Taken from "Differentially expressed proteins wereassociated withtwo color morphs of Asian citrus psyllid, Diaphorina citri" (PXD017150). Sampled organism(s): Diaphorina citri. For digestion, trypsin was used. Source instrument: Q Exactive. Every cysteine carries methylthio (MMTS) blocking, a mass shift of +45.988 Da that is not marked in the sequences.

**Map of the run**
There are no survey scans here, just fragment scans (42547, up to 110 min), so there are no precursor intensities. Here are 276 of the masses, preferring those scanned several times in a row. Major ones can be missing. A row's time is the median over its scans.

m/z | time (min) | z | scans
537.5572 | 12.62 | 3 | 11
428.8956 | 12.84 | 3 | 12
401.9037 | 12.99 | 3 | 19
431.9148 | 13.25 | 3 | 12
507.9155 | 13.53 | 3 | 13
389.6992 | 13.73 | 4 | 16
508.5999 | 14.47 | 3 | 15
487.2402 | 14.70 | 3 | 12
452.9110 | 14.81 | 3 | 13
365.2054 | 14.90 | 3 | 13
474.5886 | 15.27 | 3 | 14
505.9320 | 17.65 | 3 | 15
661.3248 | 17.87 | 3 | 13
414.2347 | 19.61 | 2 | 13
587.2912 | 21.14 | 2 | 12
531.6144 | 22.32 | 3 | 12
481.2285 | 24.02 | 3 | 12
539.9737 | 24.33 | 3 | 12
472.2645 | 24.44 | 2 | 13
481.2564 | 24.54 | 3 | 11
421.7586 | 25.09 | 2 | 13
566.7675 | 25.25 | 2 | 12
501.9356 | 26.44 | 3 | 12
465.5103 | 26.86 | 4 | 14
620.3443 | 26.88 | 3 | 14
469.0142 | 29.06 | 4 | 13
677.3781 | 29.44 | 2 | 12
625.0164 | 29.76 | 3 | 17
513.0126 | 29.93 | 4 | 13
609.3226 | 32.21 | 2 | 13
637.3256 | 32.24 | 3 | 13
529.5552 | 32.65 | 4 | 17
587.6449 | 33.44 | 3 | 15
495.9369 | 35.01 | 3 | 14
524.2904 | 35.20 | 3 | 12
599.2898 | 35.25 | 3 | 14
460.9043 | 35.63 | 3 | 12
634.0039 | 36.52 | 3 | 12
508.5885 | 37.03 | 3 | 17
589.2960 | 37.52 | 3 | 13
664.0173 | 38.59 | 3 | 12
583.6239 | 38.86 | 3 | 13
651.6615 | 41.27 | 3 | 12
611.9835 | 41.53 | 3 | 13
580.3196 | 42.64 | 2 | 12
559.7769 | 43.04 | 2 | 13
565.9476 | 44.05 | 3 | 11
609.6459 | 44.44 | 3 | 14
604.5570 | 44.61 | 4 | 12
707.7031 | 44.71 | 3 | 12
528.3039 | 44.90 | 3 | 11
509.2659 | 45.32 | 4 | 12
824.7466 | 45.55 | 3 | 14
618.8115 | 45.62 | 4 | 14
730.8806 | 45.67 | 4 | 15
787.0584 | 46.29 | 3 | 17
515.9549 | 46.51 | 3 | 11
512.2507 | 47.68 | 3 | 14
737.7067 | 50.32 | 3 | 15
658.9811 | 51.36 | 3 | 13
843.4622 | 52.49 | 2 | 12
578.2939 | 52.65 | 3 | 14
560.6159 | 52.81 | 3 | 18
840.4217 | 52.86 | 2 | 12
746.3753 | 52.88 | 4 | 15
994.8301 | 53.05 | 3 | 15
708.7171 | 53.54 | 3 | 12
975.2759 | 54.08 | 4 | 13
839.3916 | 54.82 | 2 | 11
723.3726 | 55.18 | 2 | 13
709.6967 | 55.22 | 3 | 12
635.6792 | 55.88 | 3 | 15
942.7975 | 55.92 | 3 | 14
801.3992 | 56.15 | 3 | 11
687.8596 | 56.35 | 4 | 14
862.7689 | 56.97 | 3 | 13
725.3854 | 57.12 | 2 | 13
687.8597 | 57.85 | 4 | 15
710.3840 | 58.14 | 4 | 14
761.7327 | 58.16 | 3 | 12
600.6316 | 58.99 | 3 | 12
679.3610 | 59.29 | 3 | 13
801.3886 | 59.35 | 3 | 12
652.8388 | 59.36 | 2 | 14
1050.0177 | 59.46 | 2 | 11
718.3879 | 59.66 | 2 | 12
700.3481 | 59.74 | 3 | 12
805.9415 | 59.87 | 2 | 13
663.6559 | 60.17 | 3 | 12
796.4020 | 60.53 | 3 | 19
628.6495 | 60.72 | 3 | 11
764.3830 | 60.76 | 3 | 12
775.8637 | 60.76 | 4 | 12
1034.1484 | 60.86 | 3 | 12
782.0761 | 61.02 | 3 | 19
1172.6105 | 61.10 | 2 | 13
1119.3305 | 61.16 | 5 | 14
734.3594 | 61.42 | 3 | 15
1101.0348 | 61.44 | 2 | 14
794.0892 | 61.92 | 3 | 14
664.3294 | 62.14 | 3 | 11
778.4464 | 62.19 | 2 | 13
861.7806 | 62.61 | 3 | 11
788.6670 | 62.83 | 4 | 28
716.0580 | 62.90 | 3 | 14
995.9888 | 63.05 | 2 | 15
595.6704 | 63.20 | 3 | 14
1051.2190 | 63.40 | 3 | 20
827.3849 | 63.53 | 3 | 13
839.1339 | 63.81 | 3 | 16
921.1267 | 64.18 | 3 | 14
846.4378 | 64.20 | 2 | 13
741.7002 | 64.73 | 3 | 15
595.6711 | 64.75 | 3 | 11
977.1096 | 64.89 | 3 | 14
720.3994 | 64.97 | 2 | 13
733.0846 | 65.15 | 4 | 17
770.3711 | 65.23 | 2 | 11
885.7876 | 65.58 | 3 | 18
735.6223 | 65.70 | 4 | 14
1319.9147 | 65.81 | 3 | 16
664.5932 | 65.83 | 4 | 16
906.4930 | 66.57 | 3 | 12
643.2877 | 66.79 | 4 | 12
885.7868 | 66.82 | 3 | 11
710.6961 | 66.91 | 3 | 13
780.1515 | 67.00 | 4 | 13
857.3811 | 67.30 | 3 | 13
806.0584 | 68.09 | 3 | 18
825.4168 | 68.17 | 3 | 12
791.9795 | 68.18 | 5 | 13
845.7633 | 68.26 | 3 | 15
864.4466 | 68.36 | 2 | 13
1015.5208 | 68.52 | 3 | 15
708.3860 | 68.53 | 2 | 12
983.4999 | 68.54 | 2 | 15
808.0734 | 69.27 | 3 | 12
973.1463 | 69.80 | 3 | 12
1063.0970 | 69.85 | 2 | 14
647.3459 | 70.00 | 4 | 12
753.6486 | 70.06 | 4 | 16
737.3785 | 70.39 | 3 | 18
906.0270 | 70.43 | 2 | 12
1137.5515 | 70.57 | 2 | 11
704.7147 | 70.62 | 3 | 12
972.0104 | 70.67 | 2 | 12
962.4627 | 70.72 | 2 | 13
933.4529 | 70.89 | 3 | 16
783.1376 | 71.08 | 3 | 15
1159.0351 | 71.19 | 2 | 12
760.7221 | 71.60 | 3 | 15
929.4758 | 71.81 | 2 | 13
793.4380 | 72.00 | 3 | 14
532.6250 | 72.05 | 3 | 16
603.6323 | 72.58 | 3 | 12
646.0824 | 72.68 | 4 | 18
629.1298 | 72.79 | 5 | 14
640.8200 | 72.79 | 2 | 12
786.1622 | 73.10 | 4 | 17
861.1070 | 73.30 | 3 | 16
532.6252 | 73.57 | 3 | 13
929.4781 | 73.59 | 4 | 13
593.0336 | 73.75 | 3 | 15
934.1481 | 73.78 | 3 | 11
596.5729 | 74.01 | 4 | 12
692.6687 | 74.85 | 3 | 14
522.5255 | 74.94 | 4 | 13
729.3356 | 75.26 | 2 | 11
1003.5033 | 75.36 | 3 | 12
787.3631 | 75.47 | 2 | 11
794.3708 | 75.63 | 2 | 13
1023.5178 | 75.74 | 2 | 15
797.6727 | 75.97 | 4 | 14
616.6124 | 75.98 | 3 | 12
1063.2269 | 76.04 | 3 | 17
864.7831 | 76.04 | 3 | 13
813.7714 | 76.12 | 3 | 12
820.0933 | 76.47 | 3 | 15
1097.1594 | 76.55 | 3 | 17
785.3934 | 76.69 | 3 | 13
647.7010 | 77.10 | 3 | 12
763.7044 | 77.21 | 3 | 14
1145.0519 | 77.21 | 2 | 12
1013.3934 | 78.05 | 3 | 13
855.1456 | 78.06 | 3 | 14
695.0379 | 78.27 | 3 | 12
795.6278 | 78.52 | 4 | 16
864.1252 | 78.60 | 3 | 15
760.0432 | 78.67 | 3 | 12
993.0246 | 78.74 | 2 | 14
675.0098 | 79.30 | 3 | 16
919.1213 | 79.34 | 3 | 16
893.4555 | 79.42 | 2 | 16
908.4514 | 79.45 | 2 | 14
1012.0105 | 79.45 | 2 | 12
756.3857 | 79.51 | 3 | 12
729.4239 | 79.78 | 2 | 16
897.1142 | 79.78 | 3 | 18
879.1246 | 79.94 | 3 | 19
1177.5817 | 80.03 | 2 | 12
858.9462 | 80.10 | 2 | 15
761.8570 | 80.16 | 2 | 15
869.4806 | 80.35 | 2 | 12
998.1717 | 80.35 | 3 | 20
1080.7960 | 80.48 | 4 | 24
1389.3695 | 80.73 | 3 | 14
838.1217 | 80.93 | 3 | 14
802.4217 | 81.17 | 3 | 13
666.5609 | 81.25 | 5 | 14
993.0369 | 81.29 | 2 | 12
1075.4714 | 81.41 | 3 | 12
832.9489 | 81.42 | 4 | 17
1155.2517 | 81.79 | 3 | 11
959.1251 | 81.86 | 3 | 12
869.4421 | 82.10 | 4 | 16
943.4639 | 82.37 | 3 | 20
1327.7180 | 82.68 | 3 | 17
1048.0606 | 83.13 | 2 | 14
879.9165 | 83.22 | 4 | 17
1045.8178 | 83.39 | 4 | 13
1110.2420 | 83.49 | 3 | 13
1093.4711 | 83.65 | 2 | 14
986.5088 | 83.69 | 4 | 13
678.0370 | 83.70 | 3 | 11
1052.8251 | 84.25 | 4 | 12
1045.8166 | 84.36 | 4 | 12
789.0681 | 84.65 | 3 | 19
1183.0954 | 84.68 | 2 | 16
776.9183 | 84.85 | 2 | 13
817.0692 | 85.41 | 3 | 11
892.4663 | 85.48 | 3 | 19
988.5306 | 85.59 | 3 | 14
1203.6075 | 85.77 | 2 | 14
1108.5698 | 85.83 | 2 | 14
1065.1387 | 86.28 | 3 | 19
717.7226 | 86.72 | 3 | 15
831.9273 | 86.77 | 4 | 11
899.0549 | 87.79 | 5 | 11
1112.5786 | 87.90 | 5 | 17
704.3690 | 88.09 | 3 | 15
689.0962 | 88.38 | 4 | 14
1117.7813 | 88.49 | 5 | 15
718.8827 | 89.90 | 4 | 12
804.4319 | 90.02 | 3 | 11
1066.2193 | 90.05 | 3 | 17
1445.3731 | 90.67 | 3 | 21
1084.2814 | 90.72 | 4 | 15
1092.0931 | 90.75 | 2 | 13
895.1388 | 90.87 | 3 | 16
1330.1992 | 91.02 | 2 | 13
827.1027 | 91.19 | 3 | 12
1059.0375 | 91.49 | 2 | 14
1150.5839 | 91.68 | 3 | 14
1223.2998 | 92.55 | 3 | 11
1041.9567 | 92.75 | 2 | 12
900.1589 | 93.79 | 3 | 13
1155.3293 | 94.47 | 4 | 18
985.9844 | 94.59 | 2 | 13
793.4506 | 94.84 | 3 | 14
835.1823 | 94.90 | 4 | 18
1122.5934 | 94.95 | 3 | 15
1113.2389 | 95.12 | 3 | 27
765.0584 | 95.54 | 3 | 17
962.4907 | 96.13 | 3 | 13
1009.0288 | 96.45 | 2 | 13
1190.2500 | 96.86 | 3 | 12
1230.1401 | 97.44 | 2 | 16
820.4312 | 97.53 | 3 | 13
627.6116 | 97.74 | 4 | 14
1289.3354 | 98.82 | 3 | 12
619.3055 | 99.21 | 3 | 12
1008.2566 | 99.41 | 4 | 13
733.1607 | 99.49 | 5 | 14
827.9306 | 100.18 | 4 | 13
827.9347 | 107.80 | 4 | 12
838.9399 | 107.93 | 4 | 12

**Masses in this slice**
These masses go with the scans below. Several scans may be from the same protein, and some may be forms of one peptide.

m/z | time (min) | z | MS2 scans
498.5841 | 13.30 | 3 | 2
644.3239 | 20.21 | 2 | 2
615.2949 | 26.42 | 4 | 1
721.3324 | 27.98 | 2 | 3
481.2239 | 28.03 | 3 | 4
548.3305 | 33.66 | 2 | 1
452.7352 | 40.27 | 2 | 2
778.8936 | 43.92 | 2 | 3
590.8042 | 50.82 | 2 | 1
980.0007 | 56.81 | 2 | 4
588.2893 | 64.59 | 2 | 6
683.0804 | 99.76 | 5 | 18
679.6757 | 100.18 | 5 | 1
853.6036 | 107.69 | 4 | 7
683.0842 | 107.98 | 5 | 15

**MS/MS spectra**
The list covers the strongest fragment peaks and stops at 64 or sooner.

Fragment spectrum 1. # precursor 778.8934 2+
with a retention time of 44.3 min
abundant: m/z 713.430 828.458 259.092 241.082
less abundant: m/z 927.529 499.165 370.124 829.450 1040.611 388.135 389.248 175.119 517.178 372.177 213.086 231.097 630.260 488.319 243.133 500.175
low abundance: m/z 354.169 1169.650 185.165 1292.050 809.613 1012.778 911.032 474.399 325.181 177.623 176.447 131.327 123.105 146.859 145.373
Best match: EEEELVDPQVTLR
Estimated confidence: firm
Fragment annotation: y1+ (175.119) | DP internal (213.086) | a2+ (231.097) | b2-H2O+ (241.082) | EL internal (243.133) | b2+ (259.092) | b3-H2O+ (370.124) | EEL internal (372.177) | b3+ (388.135) | y3+ (389.248) | y4+ (488.319) | b4-H2O+ (499.165) | b4+ (517.178) | b5+ (630.260) | y6+ (713.430) | y7+ (828.458) | y8+ (927.529) | y9+ (1040.611) | y10+ (1169.650)

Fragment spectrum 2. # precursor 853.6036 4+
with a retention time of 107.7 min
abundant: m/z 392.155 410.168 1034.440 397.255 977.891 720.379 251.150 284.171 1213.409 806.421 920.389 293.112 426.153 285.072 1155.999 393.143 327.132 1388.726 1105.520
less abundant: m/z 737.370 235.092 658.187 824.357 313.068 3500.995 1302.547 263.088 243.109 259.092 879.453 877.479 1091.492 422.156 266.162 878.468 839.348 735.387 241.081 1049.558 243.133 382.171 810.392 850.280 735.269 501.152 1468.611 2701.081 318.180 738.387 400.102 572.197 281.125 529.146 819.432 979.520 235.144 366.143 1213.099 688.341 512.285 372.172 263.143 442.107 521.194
Best match: QNTTESCYEELIDYAHCVDHCVAHDIHK
Estimated confidence: good
Fragment annotation: b2+ (243.109) | y2-H2O+ (266.162) | y2+ (284.171) | b3-NH3+ (327.132) | y3+ (397.255) | SCY internal (400.102) | YEE internal (422.156) | y4+ (512.285) | ESCY internal (529.146) | y6+ (720.379) | y7+ (819.432) | y15++ (920.389) | y16++ (977.891) | y17++ (1034.440) | y9+ (1105.520) | b10-H2O+ (1213.409) | y11-NH3+ (1302.547) | y12+ (1468.611)

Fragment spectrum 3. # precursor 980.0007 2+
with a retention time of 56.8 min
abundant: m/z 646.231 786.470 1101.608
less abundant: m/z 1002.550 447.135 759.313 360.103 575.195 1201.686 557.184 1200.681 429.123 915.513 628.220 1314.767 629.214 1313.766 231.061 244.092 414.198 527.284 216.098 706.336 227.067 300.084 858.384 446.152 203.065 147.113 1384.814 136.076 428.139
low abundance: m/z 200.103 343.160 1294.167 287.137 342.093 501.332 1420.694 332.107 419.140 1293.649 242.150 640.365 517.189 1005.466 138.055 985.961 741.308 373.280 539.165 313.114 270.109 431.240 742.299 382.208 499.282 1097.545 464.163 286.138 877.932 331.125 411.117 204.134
Best match: [Acetyl]-SDDSQALVVSEPSTQLIK
Estimated confidence: firm
Fragment annotation: y1+ (147.113) | QA internal (200.103) | DS internal (203.065) | SQ internal (216.098) | b2-H2O+ (227.067) | DD internal (231.061) | QL internal (242.150) | PST internal (286.138) | SQA internal (287.137) | DSQ-H2O internal (313.114) | DSQ internal (331.125) | a3+ (332.107) | b3-H2O+ (342.093) | b3+ (360.103) | y3+ (373.280) | PSTQ internal (414.198) | a4+ (419.140) | b4-H2O+ (429.123) | DDSQ internal (446.152) | b4+ (447.135) | PSTQL internal (527.284) | b5-H2O+ (557.184) | b5+ (575.195) | b6-H2O+ (628.220) | PSTQLI internal (640.365) | b6+ (646.231) | b7-H2O+ (741.308) | b7+ (759.313) | y7+ (786.470) | b8+ (858.384) | y8+ (915.513) | y9+ (1002.550) | y10+ (1101.608) | y11+ (1200.681) | y11+ isotope (1201.686) | y12+ (1313.766) | y12+ isotope (1314.767) | y13+ (1384.814)

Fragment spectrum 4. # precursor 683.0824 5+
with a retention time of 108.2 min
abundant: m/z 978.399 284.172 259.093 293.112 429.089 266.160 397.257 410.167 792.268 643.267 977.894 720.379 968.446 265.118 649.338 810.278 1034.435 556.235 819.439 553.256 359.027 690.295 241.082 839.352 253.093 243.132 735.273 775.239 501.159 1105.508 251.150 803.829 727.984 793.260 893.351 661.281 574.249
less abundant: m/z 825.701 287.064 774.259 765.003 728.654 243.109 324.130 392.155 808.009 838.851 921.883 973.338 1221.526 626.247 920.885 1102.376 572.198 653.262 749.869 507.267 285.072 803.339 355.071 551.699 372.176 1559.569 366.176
Same neutral mass as scan 2, at another charge and at about the same time. Recurring here: scan 2's b2+, y2+, y3+, y6+, y7+, y9+, y16++ and y17++.
Best match: QNTTESCYEELIDYAHCVDHCVAHDIHK
Estimated confidence: firm
Fragment annotation: b2+ (243.109) | y2-H2O+ (266.160) | y2+ (284.172) | AHD internal (324.130) | HDI internal (366.176) | EEL internal (372.176) | y3+ (397.257) | HCVD internal (501.159) | y9++ (553.256) | b5-H2O+ (556.235) | b5+ (574.249) | b6-H2O+ (643.267) | y5+ (649.338) | b6+ (661.281) | y6+ (720.379) | b7-H2O+ (792.268) | b7-NH3+ (793.260) | y13++ (803.339) | b7+ (810.278) | y7+ (819.439) | y14++ (838.851) | y14++ isotope (839.352) | y8+ (968.446) | b8+ (973.338) | y16++ (977.894) | y16++ isotope (978.399) | y17++ (1034.435) | b9+ (1102.376) | y9+ (1105.508)

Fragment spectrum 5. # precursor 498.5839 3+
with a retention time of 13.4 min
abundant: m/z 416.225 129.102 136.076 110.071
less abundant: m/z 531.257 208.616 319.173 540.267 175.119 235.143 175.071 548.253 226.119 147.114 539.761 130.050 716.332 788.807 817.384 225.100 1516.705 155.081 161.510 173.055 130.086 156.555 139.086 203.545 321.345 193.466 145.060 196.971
Best match: [Gln->pyro-Glu]-QAVEHSVTKDPSGR
Estimated confidence: good
Fragment annotation: H immonium (110.071) | SG internal (145.060) | a2+ (155.081) | y1+ (175.119) | y4++ (208.616) | HS internal (225.100) | y3+ (319.173) | y4+ (416.225) | y5+ (531.257) | b10++ (539.761) | b5+ (548.253) | b7-H2O+ (716.332) | b8-H2O+ (817.384)

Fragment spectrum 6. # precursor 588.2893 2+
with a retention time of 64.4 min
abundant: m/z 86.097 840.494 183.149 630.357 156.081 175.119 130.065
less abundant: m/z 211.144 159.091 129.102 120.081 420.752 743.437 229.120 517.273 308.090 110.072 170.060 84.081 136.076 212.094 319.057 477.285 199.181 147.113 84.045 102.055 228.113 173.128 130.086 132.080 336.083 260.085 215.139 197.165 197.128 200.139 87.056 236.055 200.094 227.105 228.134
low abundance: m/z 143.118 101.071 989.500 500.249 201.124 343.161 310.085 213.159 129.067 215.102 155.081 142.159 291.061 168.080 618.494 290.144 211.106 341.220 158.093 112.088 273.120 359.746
Best match: WCPIINLDR
Estimated confidence: firm
Fragment annotation: L/I immonium (86.097) | N immonium (87.056) | R-NH3 immonium (112.088) | y1-NH3+ (158.093) | W immonium (159.091) | y1+ (175.119) | PI-CO internal (183.149) | IN-CO internal (200.139) | LD-CO internal (201.124) | PI internal (211.144) | IN internal (228.134) | LD internal (229.120) | y2-NH3+ (273.120) | y2+ (290.144) | a2+ (308.090) | b2+ (336.083) | IIN internal (341.220) | NLD internal (343.161) | y7++ (420.752) | y4-NH3+ (500.249) | y4+ (517.273) | y5+ (630.357) | y6+ (743.437) | y7+ (840.494) | y8+ (989.500)

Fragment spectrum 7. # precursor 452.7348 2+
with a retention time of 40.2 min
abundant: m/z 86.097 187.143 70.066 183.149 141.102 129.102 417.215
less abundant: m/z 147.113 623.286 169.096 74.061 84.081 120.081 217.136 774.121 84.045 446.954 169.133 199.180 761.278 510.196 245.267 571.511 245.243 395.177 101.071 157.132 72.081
Best match: APIIDCVK
Estimated confidence: firm
Fragment annotation: P immonium (70.066) | V immonium (72.081) | K-NH3 immonium (84.081) | L/I immonium (86.097) | y1-H2O+ (129.102) | a2+ (141.102) | y1+ (147.113) | b2+ (169.096) | y3+ (395.177) | y7++ (417.215) | y5+ (623.286)

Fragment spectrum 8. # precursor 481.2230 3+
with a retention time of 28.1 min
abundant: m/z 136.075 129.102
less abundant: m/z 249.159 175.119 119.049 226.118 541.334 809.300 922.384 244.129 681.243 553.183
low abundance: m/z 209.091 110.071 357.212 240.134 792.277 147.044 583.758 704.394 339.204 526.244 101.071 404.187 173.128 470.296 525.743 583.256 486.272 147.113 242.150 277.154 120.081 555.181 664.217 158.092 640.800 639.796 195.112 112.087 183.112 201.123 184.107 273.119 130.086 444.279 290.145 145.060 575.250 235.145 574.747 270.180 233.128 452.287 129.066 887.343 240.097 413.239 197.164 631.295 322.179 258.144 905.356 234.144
Best match: YLDKLQQCNDR
Estimated confidence: firm
Fragment annotation: Q immonium (101.071) | R-NH3 immonium (112.087) | Y immonium (136.075) | y1-NH3+ (158.092) | y1+ (175.119) | LQ internal (242.150) | DK internal (244.129) | a2+ (249.159) | y2-NH3+ (273.119) | b2+ (277.154) | y2+ (290.145) | LDK internal (357.212) | y3+ (404.187) | LDKL internal (470.296) | y8++ (525.743) | y8++ isotope (526.244) | y4+ (553.183) | y9-NH3++ (574.747) | y9-NH3++ isotope (575.250) | y9++ (583.256) | y10++ (639.796) | y5-NH3+ (664.217) | y5+ (681.243) | y6-NH3+ (792.277) | y6+ (809.300) | y7-NH3+ (905.356) | y7+ (922.384)

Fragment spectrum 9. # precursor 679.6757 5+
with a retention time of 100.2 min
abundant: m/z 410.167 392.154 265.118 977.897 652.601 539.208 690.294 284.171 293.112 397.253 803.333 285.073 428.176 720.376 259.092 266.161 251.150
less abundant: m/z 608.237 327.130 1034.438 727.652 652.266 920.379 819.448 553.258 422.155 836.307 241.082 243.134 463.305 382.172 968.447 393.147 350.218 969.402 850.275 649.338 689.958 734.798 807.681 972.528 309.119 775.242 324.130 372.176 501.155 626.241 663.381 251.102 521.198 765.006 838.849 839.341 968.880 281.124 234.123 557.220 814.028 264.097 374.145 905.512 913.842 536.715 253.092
Compared with scan 4, the neutral mass is about 17.03 Da lighter. The peaks in common include that scan's y6+, y7+, y8+, y9++, y13++, y14++, y16++ and y17++. Shifted by that mass: scan 4's b5+ to 557.220.
Best match: [Gln->pyro-Glu]-QNTTESCYEELIDYAHCVDHCVAHDIHK
Estimated confidence: firm
Fragment annotation: EE-H2O internal (241.082) | EL internal (243.134) | IH internal (251.150) | DH internal (253.092) | EE internal (259.092) | YE-CO internal (265.118) | y2-H2O+ (266.161) | y2+ (284.171) | YE internal (293.112) | b3-H2O+ (309.119) | AHD internal (324.130) | b3+ (327.130) | EEL internal (372.176) | y3+ (397.253) | b4-H2O+ (410.167) | YEE internal (422.155) | b4+ (428.176) | HCVD internal (501.155) | b5-H2O+ (539.208) | y9++ (553.258) | b5+ (557.220) | b6-H2O+ (626.241) | y5+ (649.338) | y16+++ (652.266) | y16+++ isotope (652.601) | y17+++ (689.958) | y17+++ isotope (690.294) | y6+ (720.376) | y18+++ (727.652) | y12++ (734.798) | b7-H2O+ (775.242) | y13++ (803.333) | y7+ (819.448) | y14++ (838.849) | y15++ (920.379) | y8+ (968.447) | y16-H2O++ (968.880) | y16++ (977.897) | y17++ (1034.438)

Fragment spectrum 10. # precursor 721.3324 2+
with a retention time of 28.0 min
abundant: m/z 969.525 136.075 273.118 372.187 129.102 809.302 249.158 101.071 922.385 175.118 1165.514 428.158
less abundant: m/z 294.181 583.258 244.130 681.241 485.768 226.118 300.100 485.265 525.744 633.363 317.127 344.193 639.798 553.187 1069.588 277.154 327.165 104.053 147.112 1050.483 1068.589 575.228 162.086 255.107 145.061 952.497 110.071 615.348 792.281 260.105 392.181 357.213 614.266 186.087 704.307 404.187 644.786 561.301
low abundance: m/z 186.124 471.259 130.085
The same neutral mass as scan 8, at another charge and at about the same time. Shared peaks include that scan's y3+, y4+, y5+, y6+, y7+, y8++, y9++ and y10++.
Best match: YLDKLQQCNDR
Estimated confidence: firm
Fragment annotation: Q immonium (101.071) | Y immonium (136.075) | y1+ (175.118) | DK internal (244.130) | a2+ (249.158) | y2-NH3+ (273.118) | b2+ (277.154) | LDK internal (357.213) | b3+ (392.181) | y3+ (404.187) | y8++ (525.744) | y4+ (553.187) | y9++ (583.258) | b5-H2O+ (615.348) | b5+ (633.363) | y10++ (639.798) | y5+ (681.241) | y6-NH3+ (792.281) | y6+ (809.302) | y7+ (922.385) | y8+ (1050.483) | y9+ (1165.514)
Probably co-isolated: SGQVVPGYGHAVLR (2+), giving b2+ (145.061) | b4+ (372.187) | b5+ (471.259) | y9+ (969.525) | y10+ (1068.589)

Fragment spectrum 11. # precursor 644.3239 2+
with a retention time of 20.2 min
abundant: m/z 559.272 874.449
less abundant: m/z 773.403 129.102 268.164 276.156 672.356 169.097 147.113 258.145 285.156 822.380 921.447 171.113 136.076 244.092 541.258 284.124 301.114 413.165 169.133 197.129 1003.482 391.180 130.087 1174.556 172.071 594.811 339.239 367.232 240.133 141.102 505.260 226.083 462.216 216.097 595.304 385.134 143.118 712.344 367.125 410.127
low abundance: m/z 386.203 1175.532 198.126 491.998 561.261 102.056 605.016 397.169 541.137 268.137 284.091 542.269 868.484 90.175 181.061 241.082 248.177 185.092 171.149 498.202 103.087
Best match: LGNETTLPADEK
Estimated confidence: firm
Fragment annotation: E immonium (102.056) | y1-H2O+ (129.102) | y1-NH3+ (130.087) | PA-CO internal (141.102) | a2+ (143.118) | y1+ (147.113) | PA internal (169.097) | b2+ (171.113) | GN internal (172.071) | NE-CO internal (216.097) | NE-H2O internal (226.083) | NE internal (244.092) | y2-H2O+ (258.145) | y2+ (276.156) | PAD internal (284.124) | b3+ (285.156) | GNE internal (301.114) | y3+ (391.180) | b4-NH3+ (397.169) | PADE internal (413.165) | y4+ (462.216) | y5-H2O+ (541.258) | y5+ (559.272) | y6+ (672.356) | b7-NH3+ (712.344) | y7+ (773.403) | y8+ (874.449) | y11+ (1174.556)

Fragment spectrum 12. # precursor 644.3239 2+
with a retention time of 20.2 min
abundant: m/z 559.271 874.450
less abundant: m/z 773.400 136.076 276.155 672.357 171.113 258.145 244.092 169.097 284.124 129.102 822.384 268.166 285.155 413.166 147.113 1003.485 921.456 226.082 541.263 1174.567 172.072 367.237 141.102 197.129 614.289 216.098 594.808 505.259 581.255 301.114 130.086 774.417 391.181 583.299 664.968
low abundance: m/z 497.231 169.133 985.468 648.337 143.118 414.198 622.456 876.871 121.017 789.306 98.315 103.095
The same precursor as scan 11 and at about the same time. Recurring here: scan 11's y1+, y2+, y3+, y5+, y6+, y7+, y8+ and y11+.
Best match: LGNETTLPADEK
Estimated confidence: firm
Fragment annotation: y1-H2O+ (129.102) | y1-NH3+ (130.086) | PA-CO internal (141.102) | a2+ (143.118) | y1+ (147.113) | PA internal (169.097) | b2+ (171.113) | GN internal (172.072) | NE-CO internal (216.098) | NE-H2O internal (226.082) | NE internal (244.092) | y2-H2O+ (258.145) | y2+ (276.155) | PAD internal (284.124) | b3+ (285.155) | GNE internal (301.114) | y3+ (391.181) | PADE internal (413.166) | b4+ (414.198) | b5-H2O+ (497.231) | y5-H2O+ (541.263) | y5+ (559.271) | y6+ (672.357) | y7+ (773.400) | y8+ (874.450) | y9+ (1003.485) | y11+ (1174.567)

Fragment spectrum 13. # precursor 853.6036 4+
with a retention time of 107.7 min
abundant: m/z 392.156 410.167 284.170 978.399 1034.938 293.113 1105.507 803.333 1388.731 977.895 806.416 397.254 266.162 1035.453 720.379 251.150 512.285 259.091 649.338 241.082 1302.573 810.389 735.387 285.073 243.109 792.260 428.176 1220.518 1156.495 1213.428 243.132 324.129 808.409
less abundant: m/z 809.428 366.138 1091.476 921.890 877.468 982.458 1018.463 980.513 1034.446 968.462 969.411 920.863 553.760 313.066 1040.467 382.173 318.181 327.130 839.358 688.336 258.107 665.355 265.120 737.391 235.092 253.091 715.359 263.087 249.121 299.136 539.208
The same precursor as scan 2 and at about the same time. Shared peaks include that scan's b2+, y2+, y3+, y4+, y6+, y9+, y16++ and y17++.
Best match: QNTTESCYEELIDYAHCVDHCVAHDIHK
Estimated confidence: good
Fragment annotation: b2+ (243.109) | y2-H2O+ (266.162) | y2+ (284.170) | AHD internal (324.129) | b3-NH3+ (327.130) | y3+ (397.254) | b4-NH3+ (428.176) | y4+ (512.285) | y5+ (649.338) | y6+ (720.379) | b7-H2O+ (792.260) | y13++ (803.333) | y8+ (968.462) | y16++ (977.895) | y16++ isotope (978.399) | y17++ (1034.446) | y9+ (1105.507) | b10-H2O+ (1213.428) | y10+ (1220.518) | y11-NH3+ (1302.573)

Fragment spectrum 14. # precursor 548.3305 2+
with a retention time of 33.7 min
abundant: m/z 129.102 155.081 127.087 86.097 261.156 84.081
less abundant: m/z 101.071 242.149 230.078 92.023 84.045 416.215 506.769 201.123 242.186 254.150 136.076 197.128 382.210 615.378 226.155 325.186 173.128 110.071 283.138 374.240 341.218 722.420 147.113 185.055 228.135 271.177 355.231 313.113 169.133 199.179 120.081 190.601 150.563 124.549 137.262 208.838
Best match: GPVQVLQIKN
Estimated confidence: firm
Fragment annotation: Q-NH3 immonium (84.045) | K-NH3 immonium (84.081) | L/I immonium (86.097) | Q immonium (101.071) | a2+ (127.087) | b2+ (155.081) | a3+ (226.155) | b3+ (254.150) | y2+ (261.156) | PVQ internal (325.186) | QVL internal (341.218) | LQI internal (355.231) | y3+ (374.240) | b4+ (382.210) | y5+ (615.378) | b7+ (722.420)

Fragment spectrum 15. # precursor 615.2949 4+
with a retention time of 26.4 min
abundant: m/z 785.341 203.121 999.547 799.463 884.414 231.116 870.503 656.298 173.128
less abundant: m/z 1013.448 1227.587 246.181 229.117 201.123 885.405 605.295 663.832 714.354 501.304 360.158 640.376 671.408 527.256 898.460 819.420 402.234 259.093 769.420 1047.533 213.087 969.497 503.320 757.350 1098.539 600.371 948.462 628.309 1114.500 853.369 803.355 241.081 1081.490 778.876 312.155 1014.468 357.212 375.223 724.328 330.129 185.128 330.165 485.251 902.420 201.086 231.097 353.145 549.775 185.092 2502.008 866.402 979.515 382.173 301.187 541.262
Best match: EGTTREEVETVEEAEEHKEVK
Estimated confidence: firm
Fragment annotation: TV-CO internal (173.128) | EA internal (201.086) | TV internal (201.123) | ET-H2O internal (213.087) | EV internal (229.117) | ET internal (231.097) | EE-H2O internal (241.081) | y2+ (246.181) | EE internal (259.093) | VET-H2O internal (312.155) | EEA internal (330.129) | VET internal (330.165) | y3-H2O+ (357.212) | y3+ (375.223) | y8++ (485.251) | y4+ (503.320) | b5-H2O+ (527.256) | y9-NH3++ (541.262) | y9++ (549.775) | y10-H2O++ (605.295) | y5+ (640.376) | b6-H2O+ (656.298) | y11++ (663.832) | y12++ (714.354) | y6+ (769.420) | y13++ (778.876) | b7-H2O+ (785.341) | b7+ (803.355) | b8-H2O+ (884.414) | y7+ (898.460) | b8+ (902.420) | y8+ (969.497) | b9-H2O+ (1013.448) | y9+ (1098.539) | b10-H2O+ (1114.500) | y10+ (1227.587)
Probably co-isolated: MVEAGAAVVTGPK (2+), giving b2+ (231.116) | y3+ (301.187) | b3+ (360.158) | y4+ (402.234) | y5+ (501.304) | y6+ (600.371) | y7+ (671.408) | y9+ (799.463) | y10+ (870.503) | y11+ (999.547)

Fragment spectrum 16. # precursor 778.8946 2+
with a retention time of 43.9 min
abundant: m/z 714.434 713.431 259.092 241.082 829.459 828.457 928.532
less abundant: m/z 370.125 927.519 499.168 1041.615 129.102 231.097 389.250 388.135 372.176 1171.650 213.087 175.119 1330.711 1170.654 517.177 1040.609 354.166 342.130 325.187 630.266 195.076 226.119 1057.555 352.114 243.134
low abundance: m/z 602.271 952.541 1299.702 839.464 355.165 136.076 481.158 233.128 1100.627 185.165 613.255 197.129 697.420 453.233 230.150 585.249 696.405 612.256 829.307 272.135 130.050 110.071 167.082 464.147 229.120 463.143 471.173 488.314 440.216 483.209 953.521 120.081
Same precursor as scan 1 and at about the same time. The peaks in common include scan 1's b5+, y1+, y3+, y4+, y6+, y7+, y8+ and y9+.
Best match: EEEELVDPQVTLR
Estimated confidence: firm
Fragment annotation: y1+ (175.119) | DP internal (213.087) | PQ internal (226.119) | a2+ (231.097) | b2-H2O+ (241.082) | EL internal (243.134) | b2+ (259.092) | PQV internal (325.187) | EEL-H2O internal (354.166) | b3-H2O+ (370.125) | EEL internal (372.176) | b3+ (388.135) | y3+ (389.250) | VDPQ internal (440.216) | y4+ (488.314) | b4-H2O+ (499.168) | b4+ (517.177) | a5+ (602.271) | b5-H2O+ (612.256) | b5+ (630.266) | y6-NH3+ (696.405) | y6+ (713.431) | y7+ (828.457) | y8+ (927.519) | y9+ (1040.609)

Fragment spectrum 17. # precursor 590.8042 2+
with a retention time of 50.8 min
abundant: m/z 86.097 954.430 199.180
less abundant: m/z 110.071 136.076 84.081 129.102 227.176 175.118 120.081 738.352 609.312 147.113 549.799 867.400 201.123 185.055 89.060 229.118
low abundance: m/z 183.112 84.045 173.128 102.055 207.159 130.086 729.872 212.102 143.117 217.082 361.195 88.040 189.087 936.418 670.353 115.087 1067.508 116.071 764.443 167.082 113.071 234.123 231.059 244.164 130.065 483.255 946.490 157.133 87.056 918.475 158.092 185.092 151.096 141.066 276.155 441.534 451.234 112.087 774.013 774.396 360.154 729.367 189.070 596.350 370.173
Best match: LLSEETFWR
Estimated confidence: firm
Fragment annotation: E-H2O immonium (84.045) | L/I immonium (86.097) | E immonium (102.055) | R-NH3 immonium (112.087) | F immonium (120.081) | y1-NH3+ (158.092) | LS-CO internal (173.128) | y1+ (175.118) | LS-H2O internal (183.112) | SE-CO internal (189.087) | a2+ (199.180) | LS internal (201.123) | SE internal (217.082) | b2+ (227.176) | y2+ (361.195) | y4+ (609.312) | y5+ (738.352) | y6+ (867.400) | y7-H2O+ (936.418) | y7+ (954.430) | y8+ (1067.508)

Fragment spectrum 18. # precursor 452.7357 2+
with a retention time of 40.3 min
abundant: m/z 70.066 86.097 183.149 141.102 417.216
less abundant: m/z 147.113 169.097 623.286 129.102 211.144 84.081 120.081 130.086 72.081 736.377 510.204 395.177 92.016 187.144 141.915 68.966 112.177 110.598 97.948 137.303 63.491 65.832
Same precursor as scan 7 and at about the same time. Shared peaks include scan 7's b2+, y1+, y3+, y5+ and y7++.
Best match: APIIDCVK
Estimated confidence: firm
Fragment annotation: P immonium (70.066) | V immonium (72.081) | K-NH3 immonium (84.081) | L/I immonium (86.097) | y1-H2O+ (129.102) | y1-NH3+ (130.086) | a2+ (141.102) | y1+ (147.113) | b2+ (169.097) | PI-CO internal (183.149) | PI internal (211.144) | y3+ (395.177) | y7++ (417.216) | y4+ (510.204) | y5+ (623.286) | y6+ (736.377)

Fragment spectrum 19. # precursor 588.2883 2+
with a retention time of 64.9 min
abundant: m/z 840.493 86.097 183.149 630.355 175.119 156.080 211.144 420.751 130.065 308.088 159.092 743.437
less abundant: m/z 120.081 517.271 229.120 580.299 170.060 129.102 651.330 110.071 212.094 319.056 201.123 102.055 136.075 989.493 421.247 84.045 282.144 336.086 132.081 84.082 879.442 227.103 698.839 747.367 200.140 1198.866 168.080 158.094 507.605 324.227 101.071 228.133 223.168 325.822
Same precursor as scan 6. The peaks in common include scan 6's b2+, y1+, y4+, y5+, y6+, y7+, y7++ and y8+.
Best match: WCPIINLDR
Estimated confidence: firm
Fragment annotation: L/I immonium (86.097) | y1-NH3+ (158.094) | W immonium (159.092) | y1+ (175.119) | PI-CO internal (183.149) | IN-CO internal (200.140) | LD-CO internal (201.123) | PI internal (211.144) | IN internal (228.133) | LD internal (229.120) | a2+ (308.088) | PII internal (324.227) | b2+ (336.086) | y7++ (420.751) | y4+ (517.271) | y5+ (630.355) | y6+ (743.437) | y7+ (840.493) | y8+ (989.493)

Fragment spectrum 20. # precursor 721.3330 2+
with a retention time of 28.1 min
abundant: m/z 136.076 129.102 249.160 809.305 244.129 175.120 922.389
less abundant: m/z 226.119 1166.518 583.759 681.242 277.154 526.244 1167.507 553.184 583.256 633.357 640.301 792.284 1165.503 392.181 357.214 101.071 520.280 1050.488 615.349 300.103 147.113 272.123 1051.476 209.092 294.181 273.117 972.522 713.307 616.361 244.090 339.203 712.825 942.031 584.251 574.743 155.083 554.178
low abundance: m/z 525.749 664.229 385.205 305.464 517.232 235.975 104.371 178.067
Same precursor as scan 10 and at about the same time. Recurring here: that scan's y4+, y5+, y6+, y7+, y8+, y8++, y9+ and y9++.
Best match: YLDKLQQCNDR
Estimated confidence: firm
Fragment annotation: Q immonium (101.071) | Y immonium (136.076) | y1+ (175.120) | DK internal (244.129) | a2+ (249.160) | y2-NH3+ (273.117) | b2+ (277.154) | LDK internal (357.214) | b3+ (392.181) | y8-NH3++ (517.232) | b4+ (520.280) | y8++ (525.749) | y4+ (553.184) | y9-NH3++ (574.743) | y9++ (583.256) | b5-H2O+ (615.349) | b5+ (633.357) | y5-NH3+ (664.229) | y5+ (681.242) | precursor-NH3++ (712.825) | y6-NH3+ (792.284) | y6+ (809.305) | y7+ (922.389) | y8+ (1050.488) | y9+ (1165.503)

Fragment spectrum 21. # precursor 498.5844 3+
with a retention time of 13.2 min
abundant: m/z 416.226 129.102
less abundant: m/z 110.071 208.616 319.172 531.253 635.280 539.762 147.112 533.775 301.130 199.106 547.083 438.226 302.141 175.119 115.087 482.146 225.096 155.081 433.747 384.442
The same precursor as scan 5 and at about the same time. Recurring here: that scan's b10++, y1+, y3+, y4+, y4++ and y5+.
Best match: [Gln->pyro-Glu]-QAVEHSVTKDPSGR
Estimated confidence: good
Fragment annotation: H immonium (110.071) | a2+ (155.081) | y1+ (175.119) | y4++ (208.616) | HS internal (225.096) | y3+ (319.172) | y4+ (416.226) | y5+ (531.253) | b10++ (539.762) | b6+ (635.280)

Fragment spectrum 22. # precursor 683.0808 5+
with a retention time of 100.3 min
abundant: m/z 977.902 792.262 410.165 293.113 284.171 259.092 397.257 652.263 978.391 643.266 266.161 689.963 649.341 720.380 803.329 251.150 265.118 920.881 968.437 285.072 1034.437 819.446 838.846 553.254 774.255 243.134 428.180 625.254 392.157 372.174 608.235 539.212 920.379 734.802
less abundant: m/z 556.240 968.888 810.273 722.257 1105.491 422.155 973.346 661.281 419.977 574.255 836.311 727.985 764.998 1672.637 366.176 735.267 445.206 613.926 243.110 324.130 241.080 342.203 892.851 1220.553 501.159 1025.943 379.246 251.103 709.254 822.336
Same precursor as scan 4, but 8 min earlier. Recurring here: that scan's y7+, y8+, y9+, y9++, y13++, y14++, y16++ and y17++.
Best match: QNTTESCYEELIDYAHCVDHCVAHDIHK
Estimated confidence: firm
Fragment annotation: EE-H2O internal (241.080) | b2+ (243.110) | EL internal (243.134) | IH internal (251.150) | EE internal (259.092) | YE-CO internal (265.118) | y2-H2O+ (266.161) | y2+ (284.171) | YE internal (293.113) | AHD internal (324.130) | LID internal (342.203) | HDI internal (366.176) | EEL internal (372.174) | y3-H2O+ (379.246) | y3+ (397.257) | YEE internal (422.155) | b4-NH3+ (428.180) | b4+ (445.206) | HCVD internal (501.159) | y9++ (553.254) | b5-H2O+ (556.240) | b5+ (574.255) | y15+++ (613.926) | b6-H2O+ (643.266) | y5+ (649.341) | y16+++ (652.263) | b6+ (661.281) | y17+++ (689.963) | y6+ (720.380) | y12++ (734.802) | b7-H2O+ (792.262) | y13++ (803.329) | b7+ (810.273) | y7+ (819.446) | y14++ (838.846) | y15++ (920.379) | y15++ isotope (920.881) | y8+ (968.437) | y16-H2O++ (968.888) | b8+ (973.346) | y16++ (977.902) | y17-NH3++ (1025.943) | y17++ (1034.437) | y9+ (1105.491) | y10+ (1220.553)

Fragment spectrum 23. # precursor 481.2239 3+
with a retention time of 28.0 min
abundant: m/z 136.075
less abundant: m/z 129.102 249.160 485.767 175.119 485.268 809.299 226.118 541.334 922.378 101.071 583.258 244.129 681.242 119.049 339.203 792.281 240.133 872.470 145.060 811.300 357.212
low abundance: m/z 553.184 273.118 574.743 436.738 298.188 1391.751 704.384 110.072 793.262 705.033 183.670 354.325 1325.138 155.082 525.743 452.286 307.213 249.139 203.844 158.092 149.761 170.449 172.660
The same neutral mass as scan 10, in a different charge state and at about the same time. Recurring here: scan 10's y1+, y4+, y5+, y6+, y7+, y8++ and y9++.
Best match: YLDKLQQCNDR
Estimated confidence: firm
Fragment annotation: Q immonium (101.071) | Y immonium (136.075) | y1-NH3+ (158.092) | y1+ (175.119) | DK internal (244.129) | a2+ (249.160) | y2-NH3+ (273.118) | LDK internal (357.212) | DKLQ internal (485.268) | y8++ (525.743) | y4+ (553.184) | y9-NH3++ (574.743) | y9++ (583.258) | y5+ (681.242) | y6-NH3+ (792.281) | y6+ (809.299) | y7+ (922.378)

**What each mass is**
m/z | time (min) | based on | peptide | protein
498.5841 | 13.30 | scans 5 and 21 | [Gln->pyro-Glu]-QAVEHSVTKDPSGR | Uncharacterized protein LOC103522103 (A0A1S3DPE4)
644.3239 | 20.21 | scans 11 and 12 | LGNETTLPADEK | Synapse-associated protein of 47 kDa-like isoform X1 (A0A1S4EI98)
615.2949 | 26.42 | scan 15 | EGTTREEVETVEEAEEHKEVK | Uncharacterized protein LOC103522103 (A0A1S3DPE4)
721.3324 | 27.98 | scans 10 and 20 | YLDKLQQCNDR | Cytochrome b-c1 complex subunit 6 (A0A1S4EIK9)
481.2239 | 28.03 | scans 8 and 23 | YLDKLQQCNDR | Cytochrome b-c1 complex subunit 6 (A0A1S4EIK9)
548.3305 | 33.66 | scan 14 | GPVQVLQIKN | Uncharacterized protein LOC103522103 (A0A1S3DPE4)
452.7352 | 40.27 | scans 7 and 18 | APIIDCVK | Large ribosomal subunit protein uL15 (A0A1S4ENF7)
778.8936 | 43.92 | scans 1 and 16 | EEEELVDPQVTLR | Cytochrome b-c1 complex subunit 6 (A0A1S4EIK9)
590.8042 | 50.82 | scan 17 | LLSEETFWR | Synapse-associated protein of 47 kDa-like isoform X1 (A0A1S4EI98)
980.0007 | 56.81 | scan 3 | [Acetyl]-SDDSQALVVSEPSTQLIK | Uncharacterized protein LOC103522103 (A0A1S3DPE4)
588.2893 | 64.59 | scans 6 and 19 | WCPIINLDR | Large ribosomal subunit protein uL15 (A0A1S4ENF7)
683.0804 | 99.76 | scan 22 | QNTTESCYEELIDYAHCVDHCVAHDIHK | Cytochrome b-c1 complex subunit 6 (A0A1S4EIK9)
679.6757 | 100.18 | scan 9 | [Gln->pyro-Glu]-QNTTESCYEELIDYAHCVDHCVAHDIHK | Cytochrome b-c1 complex subunit 6 (A0A1S4EIK9)
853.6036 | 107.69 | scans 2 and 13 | QNTTESCYEELIDYAHCVDHCVAHDIHK | Cytochrome b-c1 complex subunit 6 (A0A1S4EIK9)
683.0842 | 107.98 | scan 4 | QNTTESCYEELIDYAHCVDHCVAHDIHK | Cytochrome b-c1 complex subunit 6 (A0A1S4EIK9)

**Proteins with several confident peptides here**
- Scans 1, 2, 4, 8, 9, 10, 13, 16, 20, 22 and 23: 3 peptides of Cytochrome b-c1 complex subunit 6 (LOC103514943, A0A1S4EIK9). These scans cover residues 18-30, 41-51 and 56-83 of its 86 residues.
- Scans 3, 5, 14, 15 and 21: 4 peptides of Uncharacterized protein LOC103522103 (LOC103522103, A0A1S3DPE4). These scans cover residues 2-19, 22-42, 64-77 and 104-113 of its 113 residues.
- Scans 6, 7, 18 and 19: 2 peptides of Large ribosomal subunit protein uL15 (LOC103519524, A0A1S4ENF7). These scans cover residues 69-77 and 98-105 of its 154 residues.
- Scans 11, 12 and 17: 2 peptides of Synapse-associated protein of 47 kDa-like isoform X1 (LOC103514459, A0A1S4EI98). These scans cover residues 33-44 and 270-278 of its 310 residues.